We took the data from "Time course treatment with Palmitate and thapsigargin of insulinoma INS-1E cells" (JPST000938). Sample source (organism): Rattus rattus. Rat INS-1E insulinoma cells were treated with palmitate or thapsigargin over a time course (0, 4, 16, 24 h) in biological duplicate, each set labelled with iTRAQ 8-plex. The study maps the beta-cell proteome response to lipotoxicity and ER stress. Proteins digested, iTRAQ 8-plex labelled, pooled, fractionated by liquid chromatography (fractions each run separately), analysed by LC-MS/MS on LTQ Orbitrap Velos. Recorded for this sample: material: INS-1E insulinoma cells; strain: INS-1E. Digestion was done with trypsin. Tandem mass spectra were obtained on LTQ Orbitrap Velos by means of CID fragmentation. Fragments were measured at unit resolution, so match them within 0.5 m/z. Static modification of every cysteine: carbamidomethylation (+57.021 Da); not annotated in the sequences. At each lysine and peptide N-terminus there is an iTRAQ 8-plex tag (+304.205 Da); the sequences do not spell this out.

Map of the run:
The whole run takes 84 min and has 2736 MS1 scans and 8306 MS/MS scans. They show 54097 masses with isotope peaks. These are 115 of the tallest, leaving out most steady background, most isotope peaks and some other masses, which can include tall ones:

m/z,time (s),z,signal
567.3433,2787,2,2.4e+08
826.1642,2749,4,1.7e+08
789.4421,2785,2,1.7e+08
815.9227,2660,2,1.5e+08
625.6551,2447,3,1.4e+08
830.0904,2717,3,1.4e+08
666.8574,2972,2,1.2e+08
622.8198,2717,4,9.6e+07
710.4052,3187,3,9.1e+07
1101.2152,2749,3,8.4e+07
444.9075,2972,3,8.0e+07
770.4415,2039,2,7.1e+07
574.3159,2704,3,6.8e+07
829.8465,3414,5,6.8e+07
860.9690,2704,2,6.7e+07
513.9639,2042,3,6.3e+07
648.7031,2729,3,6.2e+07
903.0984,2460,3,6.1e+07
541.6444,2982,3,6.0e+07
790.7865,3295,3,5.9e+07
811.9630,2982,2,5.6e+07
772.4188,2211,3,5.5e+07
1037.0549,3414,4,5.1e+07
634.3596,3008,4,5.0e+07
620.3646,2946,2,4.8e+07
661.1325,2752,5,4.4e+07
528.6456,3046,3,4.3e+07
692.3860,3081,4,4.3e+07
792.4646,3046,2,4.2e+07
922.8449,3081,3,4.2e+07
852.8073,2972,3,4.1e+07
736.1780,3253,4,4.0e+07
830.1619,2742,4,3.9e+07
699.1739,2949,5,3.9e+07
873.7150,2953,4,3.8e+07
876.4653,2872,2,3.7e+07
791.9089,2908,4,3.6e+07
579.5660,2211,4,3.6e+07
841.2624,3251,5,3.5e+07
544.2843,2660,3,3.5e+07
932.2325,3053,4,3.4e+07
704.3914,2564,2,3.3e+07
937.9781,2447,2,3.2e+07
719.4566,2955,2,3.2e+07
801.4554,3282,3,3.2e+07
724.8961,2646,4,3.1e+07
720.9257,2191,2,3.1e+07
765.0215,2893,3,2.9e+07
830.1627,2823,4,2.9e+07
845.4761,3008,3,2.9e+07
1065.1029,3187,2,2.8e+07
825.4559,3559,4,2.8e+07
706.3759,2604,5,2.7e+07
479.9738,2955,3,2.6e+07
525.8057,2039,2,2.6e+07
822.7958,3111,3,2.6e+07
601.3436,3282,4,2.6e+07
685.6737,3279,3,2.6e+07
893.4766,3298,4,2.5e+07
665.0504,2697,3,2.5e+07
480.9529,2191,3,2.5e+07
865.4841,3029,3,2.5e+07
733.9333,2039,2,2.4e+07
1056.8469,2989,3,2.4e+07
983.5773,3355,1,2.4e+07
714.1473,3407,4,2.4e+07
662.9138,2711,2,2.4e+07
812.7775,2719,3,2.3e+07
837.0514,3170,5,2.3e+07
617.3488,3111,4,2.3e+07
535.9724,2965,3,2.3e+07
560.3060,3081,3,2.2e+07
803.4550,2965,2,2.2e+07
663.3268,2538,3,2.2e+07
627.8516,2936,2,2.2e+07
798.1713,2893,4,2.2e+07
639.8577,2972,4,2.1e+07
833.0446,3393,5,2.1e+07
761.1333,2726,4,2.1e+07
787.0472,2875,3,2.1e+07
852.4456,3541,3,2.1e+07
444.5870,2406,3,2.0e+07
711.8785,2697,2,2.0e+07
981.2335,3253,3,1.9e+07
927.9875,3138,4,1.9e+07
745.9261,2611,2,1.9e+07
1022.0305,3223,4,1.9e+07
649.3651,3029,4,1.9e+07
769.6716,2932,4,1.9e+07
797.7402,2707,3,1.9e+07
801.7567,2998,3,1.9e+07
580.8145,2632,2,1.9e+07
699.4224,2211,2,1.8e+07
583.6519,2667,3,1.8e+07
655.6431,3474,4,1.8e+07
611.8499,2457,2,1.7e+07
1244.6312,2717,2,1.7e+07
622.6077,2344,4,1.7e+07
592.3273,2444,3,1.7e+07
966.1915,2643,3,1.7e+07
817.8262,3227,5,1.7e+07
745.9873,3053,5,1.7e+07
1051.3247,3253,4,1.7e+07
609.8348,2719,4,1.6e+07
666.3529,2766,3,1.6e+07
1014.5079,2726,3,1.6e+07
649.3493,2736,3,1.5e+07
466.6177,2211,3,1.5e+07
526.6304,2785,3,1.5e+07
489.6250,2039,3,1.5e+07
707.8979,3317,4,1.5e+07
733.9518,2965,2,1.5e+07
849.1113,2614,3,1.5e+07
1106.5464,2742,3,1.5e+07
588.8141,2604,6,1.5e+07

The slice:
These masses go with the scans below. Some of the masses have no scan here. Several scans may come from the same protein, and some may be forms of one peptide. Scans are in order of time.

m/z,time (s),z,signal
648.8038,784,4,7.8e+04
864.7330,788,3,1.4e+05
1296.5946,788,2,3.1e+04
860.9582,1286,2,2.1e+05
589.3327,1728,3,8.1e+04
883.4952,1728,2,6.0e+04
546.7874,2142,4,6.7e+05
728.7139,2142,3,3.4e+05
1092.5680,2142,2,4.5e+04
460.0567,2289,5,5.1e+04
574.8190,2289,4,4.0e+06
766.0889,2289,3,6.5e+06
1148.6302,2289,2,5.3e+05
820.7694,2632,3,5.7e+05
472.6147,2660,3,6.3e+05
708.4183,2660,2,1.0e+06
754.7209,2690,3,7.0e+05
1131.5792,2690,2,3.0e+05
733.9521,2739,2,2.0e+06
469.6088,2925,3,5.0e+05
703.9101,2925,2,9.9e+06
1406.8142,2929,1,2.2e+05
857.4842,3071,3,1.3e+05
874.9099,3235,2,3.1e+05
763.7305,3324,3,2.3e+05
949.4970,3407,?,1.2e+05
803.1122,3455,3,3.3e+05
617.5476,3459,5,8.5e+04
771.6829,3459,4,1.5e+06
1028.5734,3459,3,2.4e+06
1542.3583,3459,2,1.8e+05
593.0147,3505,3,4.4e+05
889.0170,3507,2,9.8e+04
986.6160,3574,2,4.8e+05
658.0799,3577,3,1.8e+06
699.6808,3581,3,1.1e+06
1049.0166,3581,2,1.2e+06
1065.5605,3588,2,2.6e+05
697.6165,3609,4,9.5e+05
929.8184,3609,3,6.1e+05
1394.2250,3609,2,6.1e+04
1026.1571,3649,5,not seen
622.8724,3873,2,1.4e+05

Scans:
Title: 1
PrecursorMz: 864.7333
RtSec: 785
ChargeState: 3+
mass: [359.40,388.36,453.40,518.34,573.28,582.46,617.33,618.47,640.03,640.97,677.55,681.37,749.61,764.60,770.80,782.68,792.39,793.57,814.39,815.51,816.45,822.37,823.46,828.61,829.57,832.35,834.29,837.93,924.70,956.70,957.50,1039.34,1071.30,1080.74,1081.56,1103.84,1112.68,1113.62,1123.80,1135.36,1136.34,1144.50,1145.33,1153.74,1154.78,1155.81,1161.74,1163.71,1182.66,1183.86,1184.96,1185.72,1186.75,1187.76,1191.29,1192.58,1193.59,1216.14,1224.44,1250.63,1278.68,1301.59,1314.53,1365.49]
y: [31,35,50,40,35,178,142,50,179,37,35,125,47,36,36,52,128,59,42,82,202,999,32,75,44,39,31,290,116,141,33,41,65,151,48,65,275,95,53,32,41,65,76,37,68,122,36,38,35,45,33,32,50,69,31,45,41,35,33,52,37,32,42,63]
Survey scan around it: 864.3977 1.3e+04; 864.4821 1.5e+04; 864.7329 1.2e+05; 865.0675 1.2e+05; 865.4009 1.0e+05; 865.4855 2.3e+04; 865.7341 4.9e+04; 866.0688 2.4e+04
Marked peaks:
ion	m/z
y3 +SPR	359.40
y7	1163.71
y7^2	582.46
y8 +D	1278.68
y8^2	640.03
y13^2	956.70
y15^2 +ND	1071.30
b3 +M[Oxidation]ND	681.37
b4 +F	828.61
b6 +HM[Oxidation]	1112.68
b7-17	1182.66
b4 isotope	829.57
b6 isotope	1113.62
Best hit: M[Oxidation]NDFHM[Oxidation]SDDEEKNSPR
Estimated probability: 99%

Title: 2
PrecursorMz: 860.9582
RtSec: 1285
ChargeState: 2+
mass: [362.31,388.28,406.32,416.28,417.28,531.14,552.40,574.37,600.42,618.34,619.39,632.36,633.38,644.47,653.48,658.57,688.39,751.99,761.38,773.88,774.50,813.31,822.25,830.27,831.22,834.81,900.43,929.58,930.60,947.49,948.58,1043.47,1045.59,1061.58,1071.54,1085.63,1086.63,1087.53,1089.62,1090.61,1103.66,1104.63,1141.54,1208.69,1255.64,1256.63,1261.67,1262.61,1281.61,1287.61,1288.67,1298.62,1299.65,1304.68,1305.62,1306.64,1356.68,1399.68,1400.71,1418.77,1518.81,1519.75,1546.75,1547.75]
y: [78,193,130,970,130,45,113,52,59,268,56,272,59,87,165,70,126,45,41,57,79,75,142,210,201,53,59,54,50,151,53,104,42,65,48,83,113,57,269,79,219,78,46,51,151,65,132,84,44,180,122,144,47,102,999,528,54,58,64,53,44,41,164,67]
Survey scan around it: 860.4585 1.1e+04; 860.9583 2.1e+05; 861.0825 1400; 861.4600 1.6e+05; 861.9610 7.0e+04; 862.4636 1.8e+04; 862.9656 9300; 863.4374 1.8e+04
Marked peaks:
ion	m/z
y3 +IQR	416.28
y5 +TD	632.36
y6 +E	761.38
y8 +VS	947.49
y9 +R	1103.66
y9^2	552.40
y11^2 +PD	658.57
b1 +T	406.32
b3 +PD	618.34
b4 +R	774.50
b7 +VSE	1089.62
b9 +TD	1305.62
b9^2	653.48
b10 +I	1418.77
b11 +Q	1546.75
b11^2	773.88
y8-18	929.58
y9-18	1085.63
y9-17	1086.63
y11-17	1298.62
b3-18	600.42
b7-18	1071.54
b9-18	1287.61
b10-18	1400.71
a7	1061.58
a11	1518.81
y3 isotope	417.28
b3 isotope	619.39
y5 isotope	633.38
y8 isotope	948.58
y9-17 isotope	1087.53
b7 isotope	1090.61
y9 isotope	1104.63
y11-17 isotope	1299.65
b9 isotope	1306.64
b11 isotope	1547.75
Best hit: TPDRVSETDIQR
Estimated probability: 99%

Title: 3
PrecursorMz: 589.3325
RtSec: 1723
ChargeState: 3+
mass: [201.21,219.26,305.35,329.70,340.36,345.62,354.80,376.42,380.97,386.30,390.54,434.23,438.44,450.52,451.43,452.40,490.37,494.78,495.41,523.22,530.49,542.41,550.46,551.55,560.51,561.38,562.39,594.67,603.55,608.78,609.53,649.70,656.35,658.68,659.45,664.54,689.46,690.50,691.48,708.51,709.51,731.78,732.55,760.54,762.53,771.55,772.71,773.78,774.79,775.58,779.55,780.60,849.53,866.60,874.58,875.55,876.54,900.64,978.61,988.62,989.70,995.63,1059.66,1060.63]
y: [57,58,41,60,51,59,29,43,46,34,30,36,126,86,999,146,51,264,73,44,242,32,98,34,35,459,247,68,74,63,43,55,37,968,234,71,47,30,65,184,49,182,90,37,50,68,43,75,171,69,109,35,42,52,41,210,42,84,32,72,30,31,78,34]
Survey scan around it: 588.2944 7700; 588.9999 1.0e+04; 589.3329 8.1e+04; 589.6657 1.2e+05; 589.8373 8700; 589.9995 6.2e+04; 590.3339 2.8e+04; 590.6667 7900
Marked peaks:
ion	m/z
y1 +K	451.43
y2 +V	550.46
y3 +N	664.54
y4 +D	779.55
y5 +S	866.60
y6 +E	995.63
y8^2 +PL	603.55
b1 +A	376.42
b3 +GQ	561.38
b5 +PL	771.55
b5^2	386.30
b6 +E	900.64
b10^2	658.68
y4-17	762.53
y6-17	978.61
y1 isotope	452.40
y2 isotope	551.55
b5 isotope	772.71
y4 isotope	780.60
Best hit: AGQPLESDNVK
Estimated probability: 99%

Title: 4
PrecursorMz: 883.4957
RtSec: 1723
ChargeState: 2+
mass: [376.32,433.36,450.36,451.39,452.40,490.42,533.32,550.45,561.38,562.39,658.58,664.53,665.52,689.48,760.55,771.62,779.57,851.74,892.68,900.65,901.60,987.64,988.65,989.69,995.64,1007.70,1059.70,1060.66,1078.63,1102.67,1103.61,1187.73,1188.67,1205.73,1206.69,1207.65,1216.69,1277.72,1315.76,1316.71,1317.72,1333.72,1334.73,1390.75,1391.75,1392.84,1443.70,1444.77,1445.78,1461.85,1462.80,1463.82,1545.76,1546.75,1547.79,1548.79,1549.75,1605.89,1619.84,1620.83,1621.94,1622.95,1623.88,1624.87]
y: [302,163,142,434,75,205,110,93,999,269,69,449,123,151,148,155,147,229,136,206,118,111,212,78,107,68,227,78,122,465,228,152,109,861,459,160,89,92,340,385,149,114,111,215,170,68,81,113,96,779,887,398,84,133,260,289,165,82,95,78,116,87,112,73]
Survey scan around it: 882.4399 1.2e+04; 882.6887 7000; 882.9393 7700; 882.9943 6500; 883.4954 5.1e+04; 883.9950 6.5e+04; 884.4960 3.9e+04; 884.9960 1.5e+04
Same neutral mass as scan 3, at another charge and at about the same time. Shared peaks include scan 3's b3, b5, b6, y1, y2, y3, y4 and y6.
Marked peaks:
ion	m/z
y1 +K	451.39
y2 +V	550.45
y3 +N	664.53
y4 +D	779.57
y6 +ES	995.64
y8 +PL	1205.73
y9 +Q	1333.72
y10 +G	1390.75
b1 +A	376.32
b2 +G	433.36
b3 +Q	561.38
b5 +PL	771.62
b6 +E	900.65
b7 +S	987.64
b8 +D	1102.67
b9 +N	1216.69
b10 +V	1315.76
y8-18	1187.73
a3	533.32
y1 isotope	452.40
b3 isotope	562.39
y3 isotope	665.52
b6 isotope	901.60
b8 isotope	1103.61
y8-18 isotope	1188.67
y8 isotope	1206.69
y9 isotope	1334.73
y10 isotope	1391.75
Best hit: AGQPLESDNVK
Estimated probability: 99%

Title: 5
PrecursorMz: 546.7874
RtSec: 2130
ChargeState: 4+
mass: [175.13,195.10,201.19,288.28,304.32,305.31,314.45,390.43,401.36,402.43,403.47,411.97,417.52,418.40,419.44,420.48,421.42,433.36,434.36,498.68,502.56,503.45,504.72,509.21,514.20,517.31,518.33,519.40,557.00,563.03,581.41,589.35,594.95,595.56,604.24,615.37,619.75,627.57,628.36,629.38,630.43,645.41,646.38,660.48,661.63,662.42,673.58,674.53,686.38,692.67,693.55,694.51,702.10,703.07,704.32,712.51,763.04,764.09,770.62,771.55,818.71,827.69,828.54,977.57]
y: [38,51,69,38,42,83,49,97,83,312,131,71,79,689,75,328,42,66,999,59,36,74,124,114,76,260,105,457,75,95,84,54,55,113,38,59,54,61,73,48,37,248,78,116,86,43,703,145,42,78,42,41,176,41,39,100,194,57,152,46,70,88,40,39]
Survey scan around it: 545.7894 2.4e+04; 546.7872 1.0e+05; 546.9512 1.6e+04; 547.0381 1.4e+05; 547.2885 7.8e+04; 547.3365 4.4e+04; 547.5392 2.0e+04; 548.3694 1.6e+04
Marked peaks:
ion	m/z
y1 +R	175.13
y2 +L	288.28
y3 +N	402.43
y4 +N[Deamidated]	517.31
y5 +Q	645.41
y7^2 +GH	420.48
y12^2	712.51
y13^2 +T	763.04
y13^3	509.21
y14^2 +E	827.69
b1 +L	418.40
b3 +LE	660.48
b6 +TTD	977.57
b9^2 +RPD	673.58
b10^2 +G	702.10
b11^2 +H	770.62
y5-17	628.36
y10-18^2	595.56
a1	390.43
a2	503.45
b1 isotope	419.44
y4 isotope	518.33
y5 isotope	646.38
Best hit: LLETTDRPDGHQN[Deamidated]NLR
Estimated probability: 90%
Other possibilities: LLETTDRPDGHQNN[Deamidated]LR [5%]

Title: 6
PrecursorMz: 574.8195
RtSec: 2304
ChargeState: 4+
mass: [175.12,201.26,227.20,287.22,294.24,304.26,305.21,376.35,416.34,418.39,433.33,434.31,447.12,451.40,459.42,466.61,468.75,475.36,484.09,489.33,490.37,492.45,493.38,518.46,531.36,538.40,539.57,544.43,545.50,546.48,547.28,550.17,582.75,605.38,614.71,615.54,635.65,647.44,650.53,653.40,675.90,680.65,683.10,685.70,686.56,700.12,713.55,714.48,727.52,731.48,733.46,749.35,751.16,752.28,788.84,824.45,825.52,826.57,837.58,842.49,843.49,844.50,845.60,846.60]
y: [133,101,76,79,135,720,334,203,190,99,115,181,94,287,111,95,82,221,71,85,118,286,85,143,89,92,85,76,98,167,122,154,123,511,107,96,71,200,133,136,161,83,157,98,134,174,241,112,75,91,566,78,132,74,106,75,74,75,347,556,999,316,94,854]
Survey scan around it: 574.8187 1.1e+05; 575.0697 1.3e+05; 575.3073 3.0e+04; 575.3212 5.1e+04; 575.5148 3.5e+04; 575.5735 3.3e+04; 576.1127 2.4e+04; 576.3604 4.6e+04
Marked peaks:
ion	m/z
y1 +R	175.12
y2^2 +K	304.26
y4^2 +DL	418.39
y6^2 +VT	518.46
y8^2 +EE	647.44
y9^2 +A	683.10
y10^2 +T	733.46
y12^2 +PE	846.60
b1 +A	376.35
b3 +TQ	605.38
b11^2	731.48
b12^2 or y11-18^2	788.84
Best hit: ATQPETAEEVTDLKR
Estimated probability: 99%

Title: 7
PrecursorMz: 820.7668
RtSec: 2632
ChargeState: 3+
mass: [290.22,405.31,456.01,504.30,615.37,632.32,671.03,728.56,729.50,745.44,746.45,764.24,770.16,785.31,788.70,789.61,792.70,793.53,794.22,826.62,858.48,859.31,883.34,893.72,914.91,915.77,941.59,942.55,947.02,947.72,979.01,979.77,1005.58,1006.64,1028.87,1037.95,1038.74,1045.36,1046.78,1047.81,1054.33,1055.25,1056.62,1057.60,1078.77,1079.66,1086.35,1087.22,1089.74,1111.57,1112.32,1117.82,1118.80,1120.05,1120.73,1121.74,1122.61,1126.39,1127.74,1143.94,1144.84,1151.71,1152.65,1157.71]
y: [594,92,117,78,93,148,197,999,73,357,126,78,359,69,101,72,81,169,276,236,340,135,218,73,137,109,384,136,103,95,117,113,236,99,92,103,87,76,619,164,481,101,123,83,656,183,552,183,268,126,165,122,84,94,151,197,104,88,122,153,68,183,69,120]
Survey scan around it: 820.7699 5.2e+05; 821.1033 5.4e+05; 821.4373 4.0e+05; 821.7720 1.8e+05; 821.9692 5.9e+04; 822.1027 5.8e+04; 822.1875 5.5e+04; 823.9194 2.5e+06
Marked peaks:
ion	m/z
y2 +DR	290.22
y3 +D	405.31
y4 +V	504.30
y5 +Q	632.32
y6 +L	745.44
y8 +M[Oxidation]I	1005.58
y9 +D	1120.73
b3 +GKV	893.72
b6^2 +W[Dioxidation]TQ	671.03
b7^2 +D	728.56
b11^2	979.01
b12^2 +V	1028.87
b13^2 +D	1086.35
b14^2 +D	1143.94
y5-17	615.37
y7 or b9^2	858.48
y6 isotope	746.45
y8 isotope	1006.64
Best hit: GKVW[Dioxidation]TQDM[Oxidation]ILQVDDR
Estimated probability: 85%
Other possibilities: anything else [15%]

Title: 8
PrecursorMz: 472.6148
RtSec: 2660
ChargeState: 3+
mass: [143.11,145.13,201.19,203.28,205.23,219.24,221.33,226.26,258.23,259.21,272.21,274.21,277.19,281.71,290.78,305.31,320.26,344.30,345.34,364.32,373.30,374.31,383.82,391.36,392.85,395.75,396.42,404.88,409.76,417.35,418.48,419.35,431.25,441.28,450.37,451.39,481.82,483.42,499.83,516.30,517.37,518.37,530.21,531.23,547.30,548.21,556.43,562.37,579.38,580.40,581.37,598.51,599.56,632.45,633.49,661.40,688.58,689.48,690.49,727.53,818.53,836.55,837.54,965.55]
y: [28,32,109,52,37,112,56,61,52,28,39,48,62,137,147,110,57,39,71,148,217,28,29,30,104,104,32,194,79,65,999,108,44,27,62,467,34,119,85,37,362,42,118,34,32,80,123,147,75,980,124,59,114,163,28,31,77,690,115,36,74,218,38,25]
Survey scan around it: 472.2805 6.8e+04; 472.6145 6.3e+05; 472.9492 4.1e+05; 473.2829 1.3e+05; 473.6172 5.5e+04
Marked peaks:
ion	m/z
y1 +K	451.39
y1^2	226.26
y2 +E	580.40
y2^2	290.78
y3 +F	727.53
y3^2	364.32
y4^2 +G	392.85
y5^2 +D	450.37
y6^2 +V	499.83
b1 +I	418.48
b2 +V	517.37
b3 +D	632.45
b4 +G	689.48
b4^2	345.34
b5 +F	836.55
b6 +E	965.55
b6^2	483.42
y2-18	562.37
b5-18	818.53
b5-18^2	409.76
b1 isotope	419.35
b2 isotope	518.37
y2 isotope	581.37
b3 isotope	633.49
b4 isotope	690.49
b5 isotope	837.54
Best hit: IVDGFEK
Estimated probability: 99%

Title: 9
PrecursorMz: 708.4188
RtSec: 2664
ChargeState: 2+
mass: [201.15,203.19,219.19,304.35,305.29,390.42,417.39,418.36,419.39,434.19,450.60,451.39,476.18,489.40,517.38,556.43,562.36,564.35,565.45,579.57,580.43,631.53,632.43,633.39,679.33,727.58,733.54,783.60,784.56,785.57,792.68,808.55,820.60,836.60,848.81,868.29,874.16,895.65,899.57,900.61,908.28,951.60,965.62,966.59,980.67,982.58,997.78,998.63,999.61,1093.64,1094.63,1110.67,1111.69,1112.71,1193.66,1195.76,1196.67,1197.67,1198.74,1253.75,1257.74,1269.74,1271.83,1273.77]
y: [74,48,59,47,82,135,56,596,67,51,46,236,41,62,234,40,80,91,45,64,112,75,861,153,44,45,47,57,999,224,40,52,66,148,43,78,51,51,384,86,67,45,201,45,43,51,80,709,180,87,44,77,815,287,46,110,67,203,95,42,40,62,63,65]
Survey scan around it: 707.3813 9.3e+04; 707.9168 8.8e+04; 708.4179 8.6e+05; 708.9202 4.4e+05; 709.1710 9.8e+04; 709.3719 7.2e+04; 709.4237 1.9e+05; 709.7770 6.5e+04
The same neutral mass as scan 8, in a different charge state and at about the same time. Recurring here: scan 8's b1, b2, b3, b5, b6, y1, y2 and y3.
Marked peaks:
ion	m/z
y1 +K	451.39
y2 +E	580.43
y3 +F	727.58
y4 +G	784.56
y5 +D	899.57
y6 +V	998.63
b1 +I	418.36
b2 +V	517.38
b3 +D	632.43
b5 +GF	836.60
b6 +E	965.62
y2-18	562.36
y6-18	980.67
a1	390.42
a2	489.40
a5	808.55
b1 isotope	419.39
b3 isotope	633.39
y4 isotope	785.57
y5 isotope	900.61
b6 isotope	966.59
y6 isotope	999.61
Best hit: IVDGFEK
Estimated probability: 99%

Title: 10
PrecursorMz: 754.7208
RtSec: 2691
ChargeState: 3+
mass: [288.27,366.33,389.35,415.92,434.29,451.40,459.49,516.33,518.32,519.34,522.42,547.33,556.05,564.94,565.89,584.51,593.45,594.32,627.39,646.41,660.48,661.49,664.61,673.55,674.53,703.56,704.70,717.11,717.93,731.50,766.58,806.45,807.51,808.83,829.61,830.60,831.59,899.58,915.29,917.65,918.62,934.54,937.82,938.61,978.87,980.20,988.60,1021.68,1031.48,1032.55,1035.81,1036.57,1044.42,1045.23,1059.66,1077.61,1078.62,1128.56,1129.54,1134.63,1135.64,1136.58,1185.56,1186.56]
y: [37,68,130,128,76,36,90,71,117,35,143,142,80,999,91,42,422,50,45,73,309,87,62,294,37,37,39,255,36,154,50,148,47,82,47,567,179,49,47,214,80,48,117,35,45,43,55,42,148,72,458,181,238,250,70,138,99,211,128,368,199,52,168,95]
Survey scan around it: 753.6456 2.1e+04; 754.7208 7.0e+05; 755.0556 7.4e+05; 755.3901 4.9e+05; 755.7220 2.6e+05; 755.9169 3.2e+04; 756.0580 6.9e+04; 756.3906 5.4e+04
Marked peaks:
ion	m/z
y2 +IR	288.27
y3 +T	389.35
y4 +E	518.32
y5 +Q	646.41
y6 +C	806.45
y7 +Q	934.54
y8 +P	1031.48
y8^2	516.33
y9 +P	1128.56
y9^2	564.94
y10 +G	1185.56
y10^2	593.45
y11^2 +C	673.55
y12^2 +S	717.11
y13^2 +V	766.58
b1 +E	434.29
b2 +I	547.33
b3 +I	660.48
b4 +A	731.50
b5 +V	830.60
b5^2	415.92
b6 +S	917.65
b6^2	459.49
b7 +C	1077.61
b8 +G	1134.63
b12^2	808.83
b14^2 +QE	937.82
b16^2 +TI	1044.42
y9-18^2	556.05
b6-18	899.58
b7-18	1059.66
b16-18^2	1035.81
b3 isotope	661.49
y6 isotope	807.51
b5 isotope	831.59
b6 isotope	918.62
y8 isotope	1032.55
b7 isotope	1078.62
y9 isotope	1129.54
b8 isotope	1135.64
y10 isotope	1186.56
Best hit: EIIAVSCGPPQCQETIR
Estimated probability: 99%

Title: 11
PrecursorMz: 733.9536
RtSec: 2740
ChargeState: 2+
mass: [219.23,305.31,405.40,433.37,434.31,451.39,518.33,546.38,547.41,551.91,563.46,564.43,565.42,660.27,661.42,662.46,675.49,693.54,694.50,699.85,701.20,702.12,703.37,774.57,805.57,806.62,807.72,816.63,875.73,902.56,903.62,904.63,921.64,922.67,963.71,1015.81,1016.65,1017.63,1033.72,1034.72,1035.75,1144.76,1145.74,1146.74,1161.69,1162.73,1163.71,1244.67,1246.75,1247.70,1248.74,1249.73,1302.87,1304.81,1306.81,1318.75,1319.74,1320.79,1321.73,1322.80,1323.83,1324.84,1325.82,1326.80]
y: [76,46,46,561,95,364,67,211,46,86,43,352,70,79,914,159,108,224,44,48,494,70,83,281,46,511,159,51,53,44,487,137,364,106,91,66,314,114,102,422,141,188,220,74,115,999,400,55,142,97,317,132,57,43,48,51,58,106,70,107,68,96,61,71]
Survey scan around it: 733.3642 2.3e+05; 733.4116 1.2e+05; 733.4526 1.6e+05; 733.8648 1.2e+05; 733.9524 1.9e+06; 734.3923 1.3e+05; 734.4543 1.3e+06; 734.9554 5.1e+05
Marked peaks:
ion	m/z
y1 +K	451.39
y2 +L	564.43
y3 +E	693.54
y4 +L	806.62
y5 +D	921.64
y6 +L	1034.72
b1 +Q	433.37
b2 +L	546.38
b3 +D	661.42
b4 +L	774.57
b5 +E	903.62
b6 +L	1016.65
y3-18	675.49
a1	405.40
b1 isotope	434.31
y2 isotope	565.42
b3 isotope	662.46
y3 isotope	694.50
y4 isotope	807.72
y5 isotope	922.67
b6 isotope	1017.63
y6 isotope	1035.75
Best hit: QLDLELK
Estimated probability: 65%
Other possibilities: QLDIELK [35%]

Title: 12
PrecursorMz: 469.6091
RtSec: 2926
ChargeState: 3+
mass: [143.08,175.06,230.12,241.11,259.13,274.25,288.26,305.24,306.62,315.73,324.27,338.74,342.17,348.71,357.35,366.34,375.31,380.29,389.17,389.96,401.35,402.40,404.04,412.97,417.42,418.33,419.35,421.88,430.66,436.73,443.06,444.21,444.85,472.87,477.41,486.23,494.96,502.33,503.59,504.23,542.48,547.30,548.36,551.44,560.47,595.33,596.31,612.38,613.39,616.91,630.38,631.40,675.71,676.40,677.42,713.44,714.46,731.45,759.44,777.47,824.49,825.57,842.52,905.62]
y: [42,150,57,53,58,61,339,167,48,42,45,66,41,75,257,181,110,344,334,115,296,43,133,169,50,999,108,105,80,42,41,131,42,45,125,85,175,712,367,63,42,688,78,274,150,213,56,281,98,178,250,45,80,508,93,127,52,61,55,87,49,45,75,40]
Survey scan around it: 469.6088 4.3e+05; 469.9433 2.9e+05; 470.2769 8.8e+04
Marked peaks:
ion	m/z
y1 +R	175.06
y2 +L	288.26
y3 +L	401.35
y4 +T	502.33
y5 +Q	630.38
y5^2	315.73
y6 +T	731.45
y6^2	366.34
y7^2 +E	430.66
b1 +L	418.33
b2 +E	547.30
b3 +E	676.40
b4 +T	777.47
b4^2	389.17
b5 +Q	905.62
b6^2 +T	503.59
b7^2 +L	560.47
b8^2 +L	616.91
y5-18	612.38
y6-18	713.44
y6-18^2	357.35
y7-18	842.52
y7-18^2	421.88
y8-18^2	486.23
b4-18	759.44
b4-18^2	380.29
b5-18^2	444.21
b6-18^2	494.96
b7-18^2	551.44
y3 isotope	402.40
b1 isotope	419.35
b2 isotope	548.36
y5-18 isotope	613.39
y5 isotope	631.40
b3 isotope	677.42
Best hit: LEETQTLLR
Estimated probability: 99%

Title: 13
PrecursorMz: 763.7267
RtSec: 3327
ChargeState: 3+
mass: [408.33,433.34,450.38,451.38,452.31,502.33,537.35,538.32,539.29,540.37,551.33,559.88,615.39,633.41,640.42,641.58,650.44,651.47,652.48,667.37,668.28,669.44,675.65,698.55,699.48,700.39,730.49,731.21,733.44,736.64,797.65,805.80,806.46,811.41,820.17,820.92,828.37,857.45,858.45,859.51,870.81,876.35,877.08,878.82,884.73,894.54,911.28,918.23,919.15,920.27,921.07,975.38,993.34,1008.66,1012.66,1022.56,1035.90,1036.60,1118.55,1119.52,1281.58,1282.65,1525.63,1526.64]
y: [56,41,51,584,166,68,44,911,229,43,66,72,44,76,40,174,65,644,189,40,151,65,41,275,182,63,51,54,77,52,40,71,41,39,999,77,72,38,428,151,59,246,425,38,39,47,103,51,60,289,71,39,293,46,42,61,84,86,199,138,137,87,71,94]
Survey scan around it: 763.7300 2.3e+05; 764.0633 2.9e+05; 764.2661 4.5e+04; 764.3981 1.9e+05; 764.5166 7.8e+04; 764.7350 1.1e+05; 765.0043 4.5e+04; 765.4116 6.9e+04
Marked peaks:
ion	m/z
y1 +K	451.38
y2 +S	538.32
y3 +L	651.47
y6 +DEI	1008.66
y8^2 +YY	668.28
b2 +M[Oxidation]V	551.33
b4 +FC	858.45
b6 +PY	1118.55
b6^2	559.88
b7 +Y	1281.58
b7^2	641.58
b9 +DE	1525.63
b10^2 +I	820.17
b11^2 +L	876.35
b12^2 +S	920.27
y1-18	433.34
y3-18	633.41
b3 or b8^2	698.55
y2 isotope	539.29
y3 isotope	652.48
b4 isotope	859.51
b6 isotope	1119.52
b7 isotope	1282.65
Best hit: M[Oxidation]VFCPYYDEILSK
Estimated probability: 99%

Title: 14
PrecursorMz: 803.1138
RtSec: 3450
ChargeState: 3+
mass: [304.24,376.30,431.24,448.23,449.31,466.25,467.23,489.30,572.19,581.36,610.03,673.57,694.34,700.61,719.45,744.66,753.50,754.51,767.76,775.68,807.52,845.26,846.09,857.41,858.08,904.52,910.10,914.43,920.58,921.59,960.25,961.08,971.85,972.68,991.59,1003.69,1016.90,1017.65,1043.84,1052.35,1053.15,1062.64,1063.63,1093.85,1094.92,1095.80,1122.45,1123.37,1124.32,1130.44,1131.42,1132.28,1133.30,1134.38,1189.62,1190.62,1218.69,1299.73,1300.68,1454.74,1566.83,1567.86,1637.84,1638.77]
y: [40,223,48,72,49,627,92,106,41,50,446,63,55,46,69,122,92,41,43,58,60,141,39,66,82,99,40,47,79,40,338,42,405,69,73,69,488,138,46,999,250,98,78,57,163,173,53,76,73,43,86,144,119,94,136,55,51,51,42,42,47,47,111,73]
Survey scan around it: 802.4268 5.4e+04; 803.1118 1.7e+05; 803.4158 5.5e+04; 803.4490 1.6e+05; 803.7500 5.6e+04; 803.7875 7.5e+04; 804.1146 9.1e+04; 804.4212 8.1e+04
Marked peaks:
ion	m/z
y3 +QYR	466.25
y4 +D	581.36
y5 +L	694.34
y6 +L	807.52
y7 +L	920.58
y8 +A	991.59
y9 +A	1062.64
y10 +R	1218.69
y10^2	610.03
y15^2	845.26
y17^2 +TE	960.25
y18^2 +I	1016.90
b1 +A	376.30
b2 +I	489.30
b4 +TE	719.45
b6 +AN	904.52
b7 +V	1003.69
b9 +AD	1189.62
b10^2 +R	673.57
b12^2 +AA	744.66
b14^2 +LL	857.41
b16^2 +LD	971.85
y3-18	448.23
y3 isotope	467.23
y7 isotope	921.59
y9 isotope	1063.63
b9 isotope	1190.62
Best hit: AITEANVADRAALLLDQYR
Estimated probability: 99%

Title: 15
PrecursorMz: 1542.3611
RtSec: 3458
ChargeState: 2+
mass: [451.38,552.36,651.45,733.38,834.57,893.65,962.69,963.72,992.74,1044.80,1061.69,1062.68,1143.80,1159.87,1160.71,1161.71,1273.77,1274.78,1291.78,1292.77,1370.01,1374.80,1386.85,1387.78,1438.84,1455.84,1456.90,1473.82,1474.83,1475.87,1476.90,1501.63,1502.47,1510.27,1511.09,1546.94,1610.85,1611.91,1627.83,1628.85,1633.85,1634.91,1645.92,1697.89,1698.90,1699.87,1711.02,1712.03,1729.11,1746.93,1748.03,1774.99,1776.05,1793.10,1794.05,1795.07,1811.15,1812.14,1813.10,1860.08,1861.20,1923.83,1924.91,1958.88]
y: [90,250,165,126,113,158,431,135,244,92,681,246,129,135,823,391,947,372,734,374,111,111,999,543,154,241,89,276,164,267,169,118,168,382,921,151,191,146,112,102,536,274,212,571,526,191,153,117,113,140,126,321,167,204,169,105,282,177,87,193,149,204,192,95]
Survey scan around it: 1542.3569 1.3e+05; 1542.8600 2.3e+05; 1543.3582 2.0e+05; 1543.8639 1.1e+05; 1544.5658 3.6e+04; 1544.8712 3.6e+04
Marked peaks:
ion	m/z
y1 +K	451.38
y2 +T	552.36
y3 +V	651.45
y5 +LE	893.65
y6 +V	992.74
y9 +PSD	1291.78
y10 +M[Oxidation]	1438.84
y12 +AT	1610.85
y13 +S	1697.89
y14 +L	1811.15
b4	733.38
b5 +T	834.57
b8 +QVV	1160.71
b9 +L	1273.77
b10 +L	1386.85
b11 +S	1473.82
b13 +AT	1645.92
b14 +M[Oxidation]	1793.10
b8-17	1143.80
b11-18	1455.84
b14-18	1774.99
y15^2 or b6	962.69
b7 or y17^2	1061.69
b8 isotope	1161.71
b9 isotope	1274.78
y9 isotope	1292.77
b10 isotope	1387.78
b11 isotope	1474.83
y12 isotope	1611.91
y13 isotope	1698.90
b14-18 isotope	1776.05
b14 isotope	1794.05
y14 isotope	1812.14
Best hit: LNSNTQVVLLSATM[Oxidation]PSDVLEVTK
Estimated probability: 99%

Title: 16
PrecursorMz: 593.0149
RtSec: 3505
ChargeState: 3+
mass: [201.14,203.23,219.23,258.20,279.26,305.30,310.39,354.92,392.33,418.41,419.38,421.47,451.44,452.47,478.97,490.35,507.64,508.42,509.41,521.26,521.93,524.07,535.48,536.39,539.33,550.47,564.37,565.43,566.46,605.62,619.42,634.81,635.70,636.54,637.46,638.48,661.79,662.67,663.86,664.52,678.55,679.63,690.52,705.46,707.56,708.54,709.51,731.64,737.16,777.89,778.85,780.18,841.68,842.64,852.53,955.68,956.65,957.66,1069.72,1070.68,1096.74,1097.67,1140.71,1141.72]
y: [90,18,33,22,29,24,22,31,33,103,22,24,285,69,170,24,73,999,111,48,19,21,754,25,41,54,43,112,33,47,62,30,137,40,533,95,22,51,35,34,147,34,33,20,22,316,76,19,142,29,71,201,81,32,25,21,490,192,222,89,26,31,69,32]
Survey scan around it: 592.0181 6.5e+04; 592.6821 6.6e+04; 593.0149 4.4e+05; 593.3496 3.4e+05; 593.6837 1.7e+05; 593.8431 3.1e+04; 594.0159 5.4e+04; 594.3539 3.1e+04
Marked peaks:
ion	m/z
y1 +K	451.44
y2 +G	508.42
y3 +E	637.46
y4 +A	708.54
y4^2	354.92
y7^2 +YDI	550.47
b1 +L	418.41
b2 +F	565.43
b3 +L	678.55
b4 +Y	841.68
b5 +D	956.65
b5^2	478.97
b6 +I	1069.72
b6^2	535.48
b7 +A	1140.71
b8^2 +E	635.70
y3-18	619.42
y4-18	690.52
b1 isotope	419.38
y1 isotope	452.47
y2 isotope	509.41
b2 isotope	566.46
y3 isotope	638.48
b3 isotope	679.63
y4 isotope	709.51
b4 isotope	842.64
b5 isotope	957.66
b6 isotope	1070.68
b7 isotope	1141.72
Best hit: LFLYDIAEGK
Estimated probability: 99%

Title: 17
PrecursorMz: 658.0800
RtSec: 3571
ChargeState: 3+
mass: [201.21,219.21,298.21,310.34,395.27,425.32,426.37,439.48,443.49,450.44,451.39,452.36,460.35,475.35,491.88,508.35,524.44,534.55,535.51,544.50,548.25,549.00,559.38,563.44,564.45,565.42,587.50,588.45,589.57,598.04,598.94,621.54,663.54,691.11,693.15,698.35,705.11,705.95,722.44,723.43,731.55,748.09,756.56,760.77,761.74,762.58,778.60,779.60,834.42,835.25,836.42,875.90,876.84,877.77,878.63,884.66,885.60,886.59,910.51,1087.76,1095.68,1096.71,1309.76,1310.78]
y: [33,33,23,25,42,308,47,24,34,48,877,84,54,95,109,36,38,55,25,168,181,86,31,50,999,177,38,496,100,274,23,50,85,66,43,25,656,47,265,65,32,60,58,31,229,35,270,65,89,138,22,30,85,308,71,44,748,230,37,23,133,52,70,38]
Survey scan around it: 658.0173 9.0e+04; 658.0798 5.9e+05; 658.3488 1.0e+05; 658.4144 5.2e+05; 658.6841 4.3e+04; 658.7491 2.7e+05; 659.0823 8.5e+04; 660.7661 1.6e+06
Marked peaks:
ion	m/z
y1 +K	451.39
y2 +L	564.45
y3 +V	663.54
y4 +D	778.60
y5 +V	877.77
y5^2	439.48
y7 +PI	1087.76
y7^2	544.50
y10^2 +PAE	693.15
b2 +GL	475.35
b3 +L	588.45
b5 +PA	756.56
b6 +E	885.60
b6^2	443.49
b7^2 +P	491.88
b8 +I	1095.68
b8^2	548.25
b9^2 +V	598.04
b10 +D	1309.76
b11^2 +V	705.11
b12^2 +L	761.74
y1 isotope	452.36
y2 isotope	565.42
b3 isotope	589.57
y4 isotope	779.60
y5 isotope	878.63
b6 isotope	886.59
b8 isotope	1096.71
b10 isotope	1310.78
Best hit: GLLPAEPIVDVLK
Estimated probability: 99%

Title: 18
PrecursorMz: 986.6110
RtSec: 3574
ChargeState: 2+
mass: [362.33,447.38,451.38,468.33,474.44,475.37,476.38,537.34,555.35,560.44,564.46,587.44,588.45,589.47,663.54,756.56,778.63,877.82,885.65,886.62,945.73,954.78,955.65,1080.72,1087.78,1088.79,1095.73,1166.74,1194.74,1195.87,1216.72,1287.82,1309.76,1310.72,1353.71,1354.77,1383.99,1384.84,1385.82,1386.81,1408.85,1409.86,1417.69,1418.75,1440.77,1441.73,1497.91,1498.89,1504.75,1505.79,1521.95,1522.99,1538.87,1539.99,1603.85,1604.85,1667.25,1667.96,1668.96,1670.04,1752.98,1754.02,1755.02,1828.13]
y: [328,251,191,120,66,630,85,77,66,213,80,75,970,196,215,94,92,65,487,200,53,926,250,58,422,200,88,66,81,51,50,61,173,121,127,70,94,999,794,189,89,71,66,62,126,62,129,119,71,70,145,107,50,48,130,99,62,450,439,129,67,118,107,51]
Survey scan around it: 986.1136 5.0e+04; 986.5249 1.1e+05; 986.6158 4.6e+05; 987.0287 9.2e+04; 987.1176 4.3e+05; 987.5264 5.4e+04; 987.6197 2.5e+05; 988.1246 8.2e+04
Same neutral mass as scan 17, at another charge and at about the same time. The peaks in common include that scan's b6, b8, b10, y1, y2, y3, y4 and y7.
Marked peaks:
ion	m/z
y1 +K	451.38
y2 +L	564.46
y3 +V	663.54
y4 +D	778.63
y7 +PIV	1087.78
y8 +E	1216.72
y9 +A	1287.82
y10 +P	1384.84
y11 +L	1497.91
b1 +G	362.33
b2 +L	475.37
b3 +L	588.45
b5 +PA	756.56
b6 +E	885.65
b8 +PI	1095.73
b9 +V	1194.74
b10 +D	1309.76
b11 +V	1408.85
b12 +L	1521.95
a2	447.38
a3	560.44
a9	1166.74
b2 isotope	476.38
b3 isotope	589.47
b6 isotope	886.62
y7 isotope	1088.79
b9 isotope	1195.87
b10 isotope	1310.72
y10 isotope	1385.82
b11 isotope	1409.86
y11 isotope	1498.89
b12 isotope	1522.99
Best hit: GLLPAEPIVDVLK
Estimated probability: 90%

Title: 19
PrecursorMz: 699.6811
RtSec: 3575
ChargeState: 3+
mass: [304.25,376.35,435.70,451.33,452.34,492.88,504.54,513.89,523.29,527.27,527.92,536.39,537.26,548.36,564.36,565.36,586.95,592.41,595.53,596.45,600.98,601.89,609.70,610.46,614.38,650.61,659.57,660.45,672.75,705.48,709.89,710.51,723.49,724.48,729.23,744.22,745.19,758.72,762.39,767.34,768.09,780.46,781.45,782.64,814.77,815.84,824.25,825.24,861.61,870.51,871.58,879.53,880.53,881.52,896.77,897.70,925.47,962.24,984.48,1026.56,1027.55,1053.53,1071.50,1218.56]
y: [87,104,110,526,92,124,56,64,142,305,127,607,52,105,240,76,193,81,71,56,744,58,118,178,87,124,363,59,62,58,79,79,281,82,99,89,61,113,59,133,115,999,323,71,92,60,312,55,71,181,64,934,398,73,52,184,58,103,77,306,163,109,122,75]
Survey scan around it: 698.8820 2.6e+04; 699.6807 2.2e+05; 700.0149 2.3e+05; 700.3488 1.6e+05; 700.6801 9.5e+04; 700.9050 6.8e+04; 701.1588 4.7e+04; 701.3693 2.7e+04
Marked peaks:
ion	m/z
y2 +ER	304.25
y3 +F	451.33
y4 +I	564.36
y6 +TD	780.46
y7 +V	879.53
y8 +F	1026.56
y8^2	513.89
y10^2 +NS	614.38
b1 +A	376.35
b2 +M[Oxidation]	523.29
b3 +S	610.46
b4 +I	723.49
b5 +M[Oxidation]	870.51
b6 +N	984.48
b6^2	492.88
b7 +S	1071.50
b7^2	536.39
b8 +F	1218.56
b9^2 +V	659.57
b10^2 +T	709.89
b11^2 +D	767.34
b12^2 +I	824.25
b13^2 +F	897.70
b14^2 +E	962.24
y6-18	762.39
y9-18^2	548.36
b3-18	592.41
b4-18	705.48
b7-18	1053.53
b7-18^2	527.27
b8-18^2	600.98
b9-18^2	650.61
b11-18^2	758.72
y3 isotope	452.34
y4 isotope	565.36
b4 isotope	724.48
y6 isotope	781.45
b5 isotope	871.58
y7 isotope	880.53
y8 isotope	1027.55
Best hit: AM[Oxidation]SIM[Oxidation]NSFVTDIFER
Estimated probability: 99%

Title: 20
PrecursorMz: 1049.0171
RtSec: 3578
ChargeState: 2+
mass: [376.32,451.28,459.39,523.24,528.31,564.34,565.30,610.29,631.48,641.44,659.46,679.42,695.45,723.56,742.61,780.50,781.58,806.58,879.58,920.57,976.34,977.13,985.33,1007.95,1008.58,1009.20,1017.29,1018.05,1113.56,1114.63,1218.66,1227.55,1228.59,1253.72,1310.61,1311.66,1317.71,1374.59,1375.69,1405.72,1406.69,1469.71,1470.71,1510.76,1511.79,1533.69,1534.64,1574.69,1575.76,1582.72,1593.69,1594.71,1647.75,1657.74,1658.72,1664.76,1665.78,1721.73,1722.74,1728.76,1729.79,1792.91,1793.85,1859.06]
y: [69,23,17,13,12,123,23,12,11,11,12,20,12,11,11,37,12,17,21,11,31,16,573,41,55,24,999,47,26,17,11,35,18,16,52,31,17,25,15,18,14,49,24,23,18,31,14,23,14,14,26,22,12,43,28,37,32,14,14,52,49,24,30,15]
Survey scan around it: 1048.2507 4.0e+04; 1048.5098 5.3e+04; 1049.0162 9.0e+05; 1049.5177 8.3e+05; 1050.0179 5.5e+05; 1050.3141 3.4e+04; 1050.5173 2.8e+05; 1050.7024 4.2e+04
The same neutral mass as scan 19, at another charge and at about the same time. Shared peaks include that scan's b1, y3, y4, y6 and y7.
Marked peaks:
ion	m/z
y3 +FER	451.28
y4 +I	564.34
y6 +TD	780.50
y7 +V	879.58
y9 +SF	1113.56
y10 +N	1227.55
y11 +M[Oxidation]	1374.59
y13 +SI	1574.69
b1 +A	376.32
b11	1533.69
b13 +IF	1793.85
y8-18	1008.58
y12-18	1469.71
y4 isotope	565.30
y6 isotope	781.58
y9 isotope	1114.63
y10 isotope	1228.59
y11 isotope	1375.69
b11 isotope	1534.64
y13 isotope	1575.76
Best hit: AM[Oxidation]SIM[Oxidation]NSFVTDIFER
Estimated probability: 99%

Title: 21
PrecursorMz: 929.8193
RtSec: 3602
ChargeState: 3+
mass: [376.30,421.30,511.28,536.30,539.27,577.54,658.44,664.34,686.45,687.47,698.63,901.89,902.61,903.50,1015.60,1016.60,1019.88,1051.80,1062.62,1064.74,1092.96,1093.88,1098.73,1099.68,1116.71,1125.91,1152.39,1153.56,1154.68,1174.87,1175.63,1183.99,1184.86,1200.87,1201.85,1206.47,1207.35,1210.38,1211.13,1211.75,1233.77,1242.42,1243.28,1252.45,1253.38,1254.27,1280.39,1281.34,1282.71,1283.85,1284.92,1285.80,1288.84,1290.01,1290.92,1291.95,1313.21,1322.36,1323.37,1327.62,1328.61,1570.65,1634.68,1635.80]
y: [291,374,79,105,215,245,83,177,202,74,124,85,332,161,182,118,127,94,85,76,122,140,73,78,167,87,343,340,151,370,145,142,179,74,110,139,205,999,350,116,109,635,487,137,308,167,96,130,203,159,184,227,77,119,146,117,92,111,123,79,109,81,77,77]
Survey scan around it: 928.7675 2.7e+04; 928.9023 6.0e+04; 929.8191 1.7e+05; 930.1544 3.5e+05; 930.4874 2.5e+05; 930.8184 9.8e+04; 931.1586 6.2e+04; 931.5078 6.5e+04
Marked peaks:
ion	m/z
y3 +VFR	421.30
y4 +D	536.30
y5 +Q	664.34
y7^2 +GK	577.54
y8 +E	1282.71
y9^2 +L	698.63
y15^2	1051.80
y17^2 +YF	1206.47
b1 +A	376.30
b2 +Y	539.27
b3 +F	686.45
b5 +SE	902.61
b6 +L	1015.60
b7 +T	1116.71
b11	1634.68
b13^2 +GK	1062.62
b16^2 +QDV	1233.77
b7-18	1098.73
b7-17	1099.68
a2	511.28
a3	658.44
b3 isotope	687.47
b5 isotope	903.50
b6 isotope	1016.60
y8 isotope	1283.85
b11 isotope	1635.80
Best hit: AYFSELTM[Oxidation]ELEGKQDVFR
Estimated probability: 99%

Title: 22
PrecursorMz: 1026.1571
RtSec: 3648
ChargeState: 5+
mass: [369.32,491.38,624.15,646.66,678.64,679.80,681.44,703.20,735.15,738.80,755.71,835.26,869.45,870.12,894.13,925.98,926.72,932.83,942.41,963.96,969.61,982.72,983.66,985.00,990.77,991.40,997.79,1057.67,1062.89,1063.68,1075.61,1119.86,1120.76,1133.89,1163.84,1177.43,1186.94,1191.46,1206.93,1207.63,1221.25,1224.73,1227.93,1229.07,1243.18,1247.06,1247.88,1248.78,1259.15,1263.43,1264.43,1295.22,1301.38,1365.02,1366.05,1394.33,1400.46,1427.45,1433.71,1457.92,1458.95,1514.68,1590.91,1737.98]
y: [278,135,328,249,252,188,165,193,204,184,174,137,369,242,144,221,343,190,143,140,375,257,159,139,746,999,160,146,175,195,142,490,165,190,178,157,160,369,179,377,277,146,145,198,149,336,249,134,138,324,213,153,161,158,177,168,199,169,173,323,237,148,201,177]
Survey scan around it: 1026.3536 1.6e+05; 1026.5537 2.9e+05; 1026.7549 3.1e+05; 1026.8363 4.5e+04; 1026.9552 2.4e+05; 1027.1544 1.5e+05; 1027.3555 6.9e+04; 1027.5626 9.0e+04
Marked peaks: -
Best hit: no reliable match

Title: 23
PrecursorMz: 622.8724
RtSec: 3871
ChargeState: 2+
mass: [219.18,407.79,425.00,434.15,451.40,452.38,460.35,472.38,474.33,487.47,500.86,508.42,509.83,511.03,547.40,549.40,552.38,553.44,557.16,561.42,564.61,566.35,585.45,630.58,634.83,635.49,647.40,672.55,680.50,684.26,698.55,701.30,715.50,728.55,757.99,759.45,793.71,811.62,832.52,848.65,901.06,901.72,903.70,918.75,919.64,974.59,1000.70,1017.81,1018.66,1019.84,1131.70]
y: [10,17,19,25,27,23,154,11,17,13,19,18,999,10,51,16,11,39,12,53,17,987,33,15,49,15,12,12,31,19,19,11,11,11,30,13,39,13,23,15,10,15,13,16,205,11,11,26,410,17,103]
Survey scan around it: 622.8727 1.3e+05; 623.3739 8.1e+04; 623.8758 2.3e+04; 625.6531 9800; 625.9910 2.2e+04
Marked peaks: -
Best hit: no peptide assigned

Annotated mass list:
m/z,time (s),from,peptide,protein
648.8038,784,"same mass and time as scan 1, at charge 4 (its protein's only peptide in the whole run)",M[Oxidation]NDFHM[Oxidation]SDDEEKNSPR,Map9 (rests on one peptide)
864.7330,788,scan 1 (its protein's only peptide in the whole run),M[Oxidation]NDFHM[Oxidation]SDDEEKNSPR,Map9 (rests on one peptide)
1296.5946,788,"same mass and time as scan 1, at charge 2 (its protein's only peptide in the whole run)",M[Oxidation]NDFHM[Oxidation]SDDEEKNSPR,Map9 (rests on one peptide)
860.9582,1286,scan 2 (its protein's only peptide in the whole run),TPDRVSETDIQR,Scg5 (rests on one peptide)
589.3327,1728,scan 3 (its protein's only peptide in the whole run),AGQPLESDNVK,Tbc1d24 (rests on one peptide)
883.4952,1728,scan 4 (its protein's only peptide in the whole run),AGQPLESDNVK,Tbc1d24 (rests on one peptide)
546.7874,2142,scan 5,LLETTDRPDGHQN[Deamidated]NLR (site uncertain),Kpnb1
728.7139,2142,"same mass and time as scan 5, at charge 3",LLETTDRPDGHQN[Deamidated]NLR (site uncertain),Kpnb1
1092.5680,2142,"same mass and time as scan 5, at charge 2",LLETTDRPDGHQN[Deamidated]NLR (site uncertain),Kpnb1
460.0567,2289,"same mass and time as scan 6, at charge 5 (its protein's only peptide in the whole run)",ATQPETAEEVTDLKR,Shtn1 (rests on one peptide)
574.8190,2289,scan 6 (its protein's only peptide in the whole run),ATQPETAEEVTDLKR,Shtn1 (rests on one peptide)
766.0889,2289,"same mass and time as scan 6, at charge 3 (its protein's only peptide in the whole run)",ATQPETAEEVTDLKR,Shtn1 (rests on one peptide)
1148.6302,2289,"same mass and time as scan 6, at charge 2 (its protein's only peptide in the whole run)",ATQPETAEEVTDLKR,Shtn1 (rests on one peptide)
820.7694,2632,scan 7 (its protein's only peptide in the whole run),GKVW[Dioxidation]TQDM[Oxidation]ILQVDDR,Eps8 (rests on one peptide)
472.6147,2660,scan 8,IVDGFEK,Tacc3
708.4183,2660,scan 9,IVDGFEK,Tacc3
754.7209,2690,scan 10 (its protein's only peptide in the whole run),EIIAVSCGPPQCQETIR,Etfb (rests on one peptide)
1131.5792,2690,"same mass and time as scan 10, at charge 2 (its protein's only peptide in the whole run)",EIIAVSCGPPQCQETIR,Etfb (rests on one peptide)
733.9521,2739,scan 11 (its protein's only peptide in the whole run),QLDLELK (I or L uncertain),Ankfy1 (rests on one peptide)
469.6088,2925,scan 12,LEETQTLLR,Dctn1
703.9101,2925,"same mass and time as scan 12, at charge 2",LEETQTLLR,Dctn1
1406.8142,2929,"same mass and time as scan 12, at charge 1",LEETQTLLR,Dctn1
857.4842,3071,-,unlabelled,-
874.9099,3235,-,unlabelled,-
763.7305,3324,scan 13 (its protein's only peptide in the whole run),M[Oxidation]VFCPYYDEILSK,Tcp11l1 (rests on one peptide)
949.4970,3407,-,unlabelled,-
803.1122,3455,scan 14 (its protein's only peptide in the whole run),AITEANVADRAALLLDQYR,Man2a2 (rests on one peptide)
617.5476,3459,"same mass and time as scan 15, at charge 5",LNSNTQVVLLSATM[Oxidation]PSDVLEVTK,Eif4a1
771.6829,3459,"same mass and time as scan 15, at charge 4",LNSNTQVVLLSATM[Oxidation]PSDVLEVTK,Eif4a1
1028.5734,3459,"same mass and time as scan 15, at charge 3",LNSNTQVVLLSATM[Oxidation]PSDVLEVTK,Eif4a1
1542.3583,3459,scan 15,LNSNTQVVLLSATM[Oxidation]PSDVLEVTK,Eif4a1
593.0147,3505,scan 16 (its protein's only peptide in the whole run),LFLYDIAEGK,Cdc42bpa (rests on one peptide)
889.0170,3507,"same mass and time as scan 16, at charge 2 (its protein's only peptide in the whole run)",LFLYDIAEGK,Cdc42bpa (rests on one peptide)
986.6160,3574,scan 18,GLLPAEPIVDVLK,Tacc3
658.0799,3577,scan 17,GLLPAEPIVDVLK,Tacc3
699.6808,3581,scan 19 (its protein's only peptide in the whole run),AM[Oxidation]SIM[Oxidation]NSFVTDIFER,H2bc1 (rests on one peptide)
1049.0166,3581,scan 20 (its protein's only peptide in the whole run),AM[Oxidation]SIM[Oxidation]NSFVTDIFER,H2bc1 (rests on one peptide)
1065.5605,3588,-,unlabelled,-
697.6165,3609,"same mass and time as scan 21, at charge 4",AYFSELTM[Oxidation]ELEGKQDVFR,Macf1
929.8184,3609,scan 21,AYFSELTM[Oxidation]ELEGKQDVFR,Macf1
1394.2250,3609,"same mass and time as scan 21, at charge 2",AYFSELTM[Oxidation]ELEGKQDVFR,Macf1
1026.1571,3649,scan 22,unlabelled,-
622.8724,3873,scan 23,unlabelled,-

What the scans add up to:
- Scans 8, 9, 17 and 18: 2 peptides of Transforming, acidic coiled-coil containing protein 3 (Tacc3, A0A8I5Y652, Rattus norvegicus). These scans cover residues 485-497 and 534-540 of its 698 residues.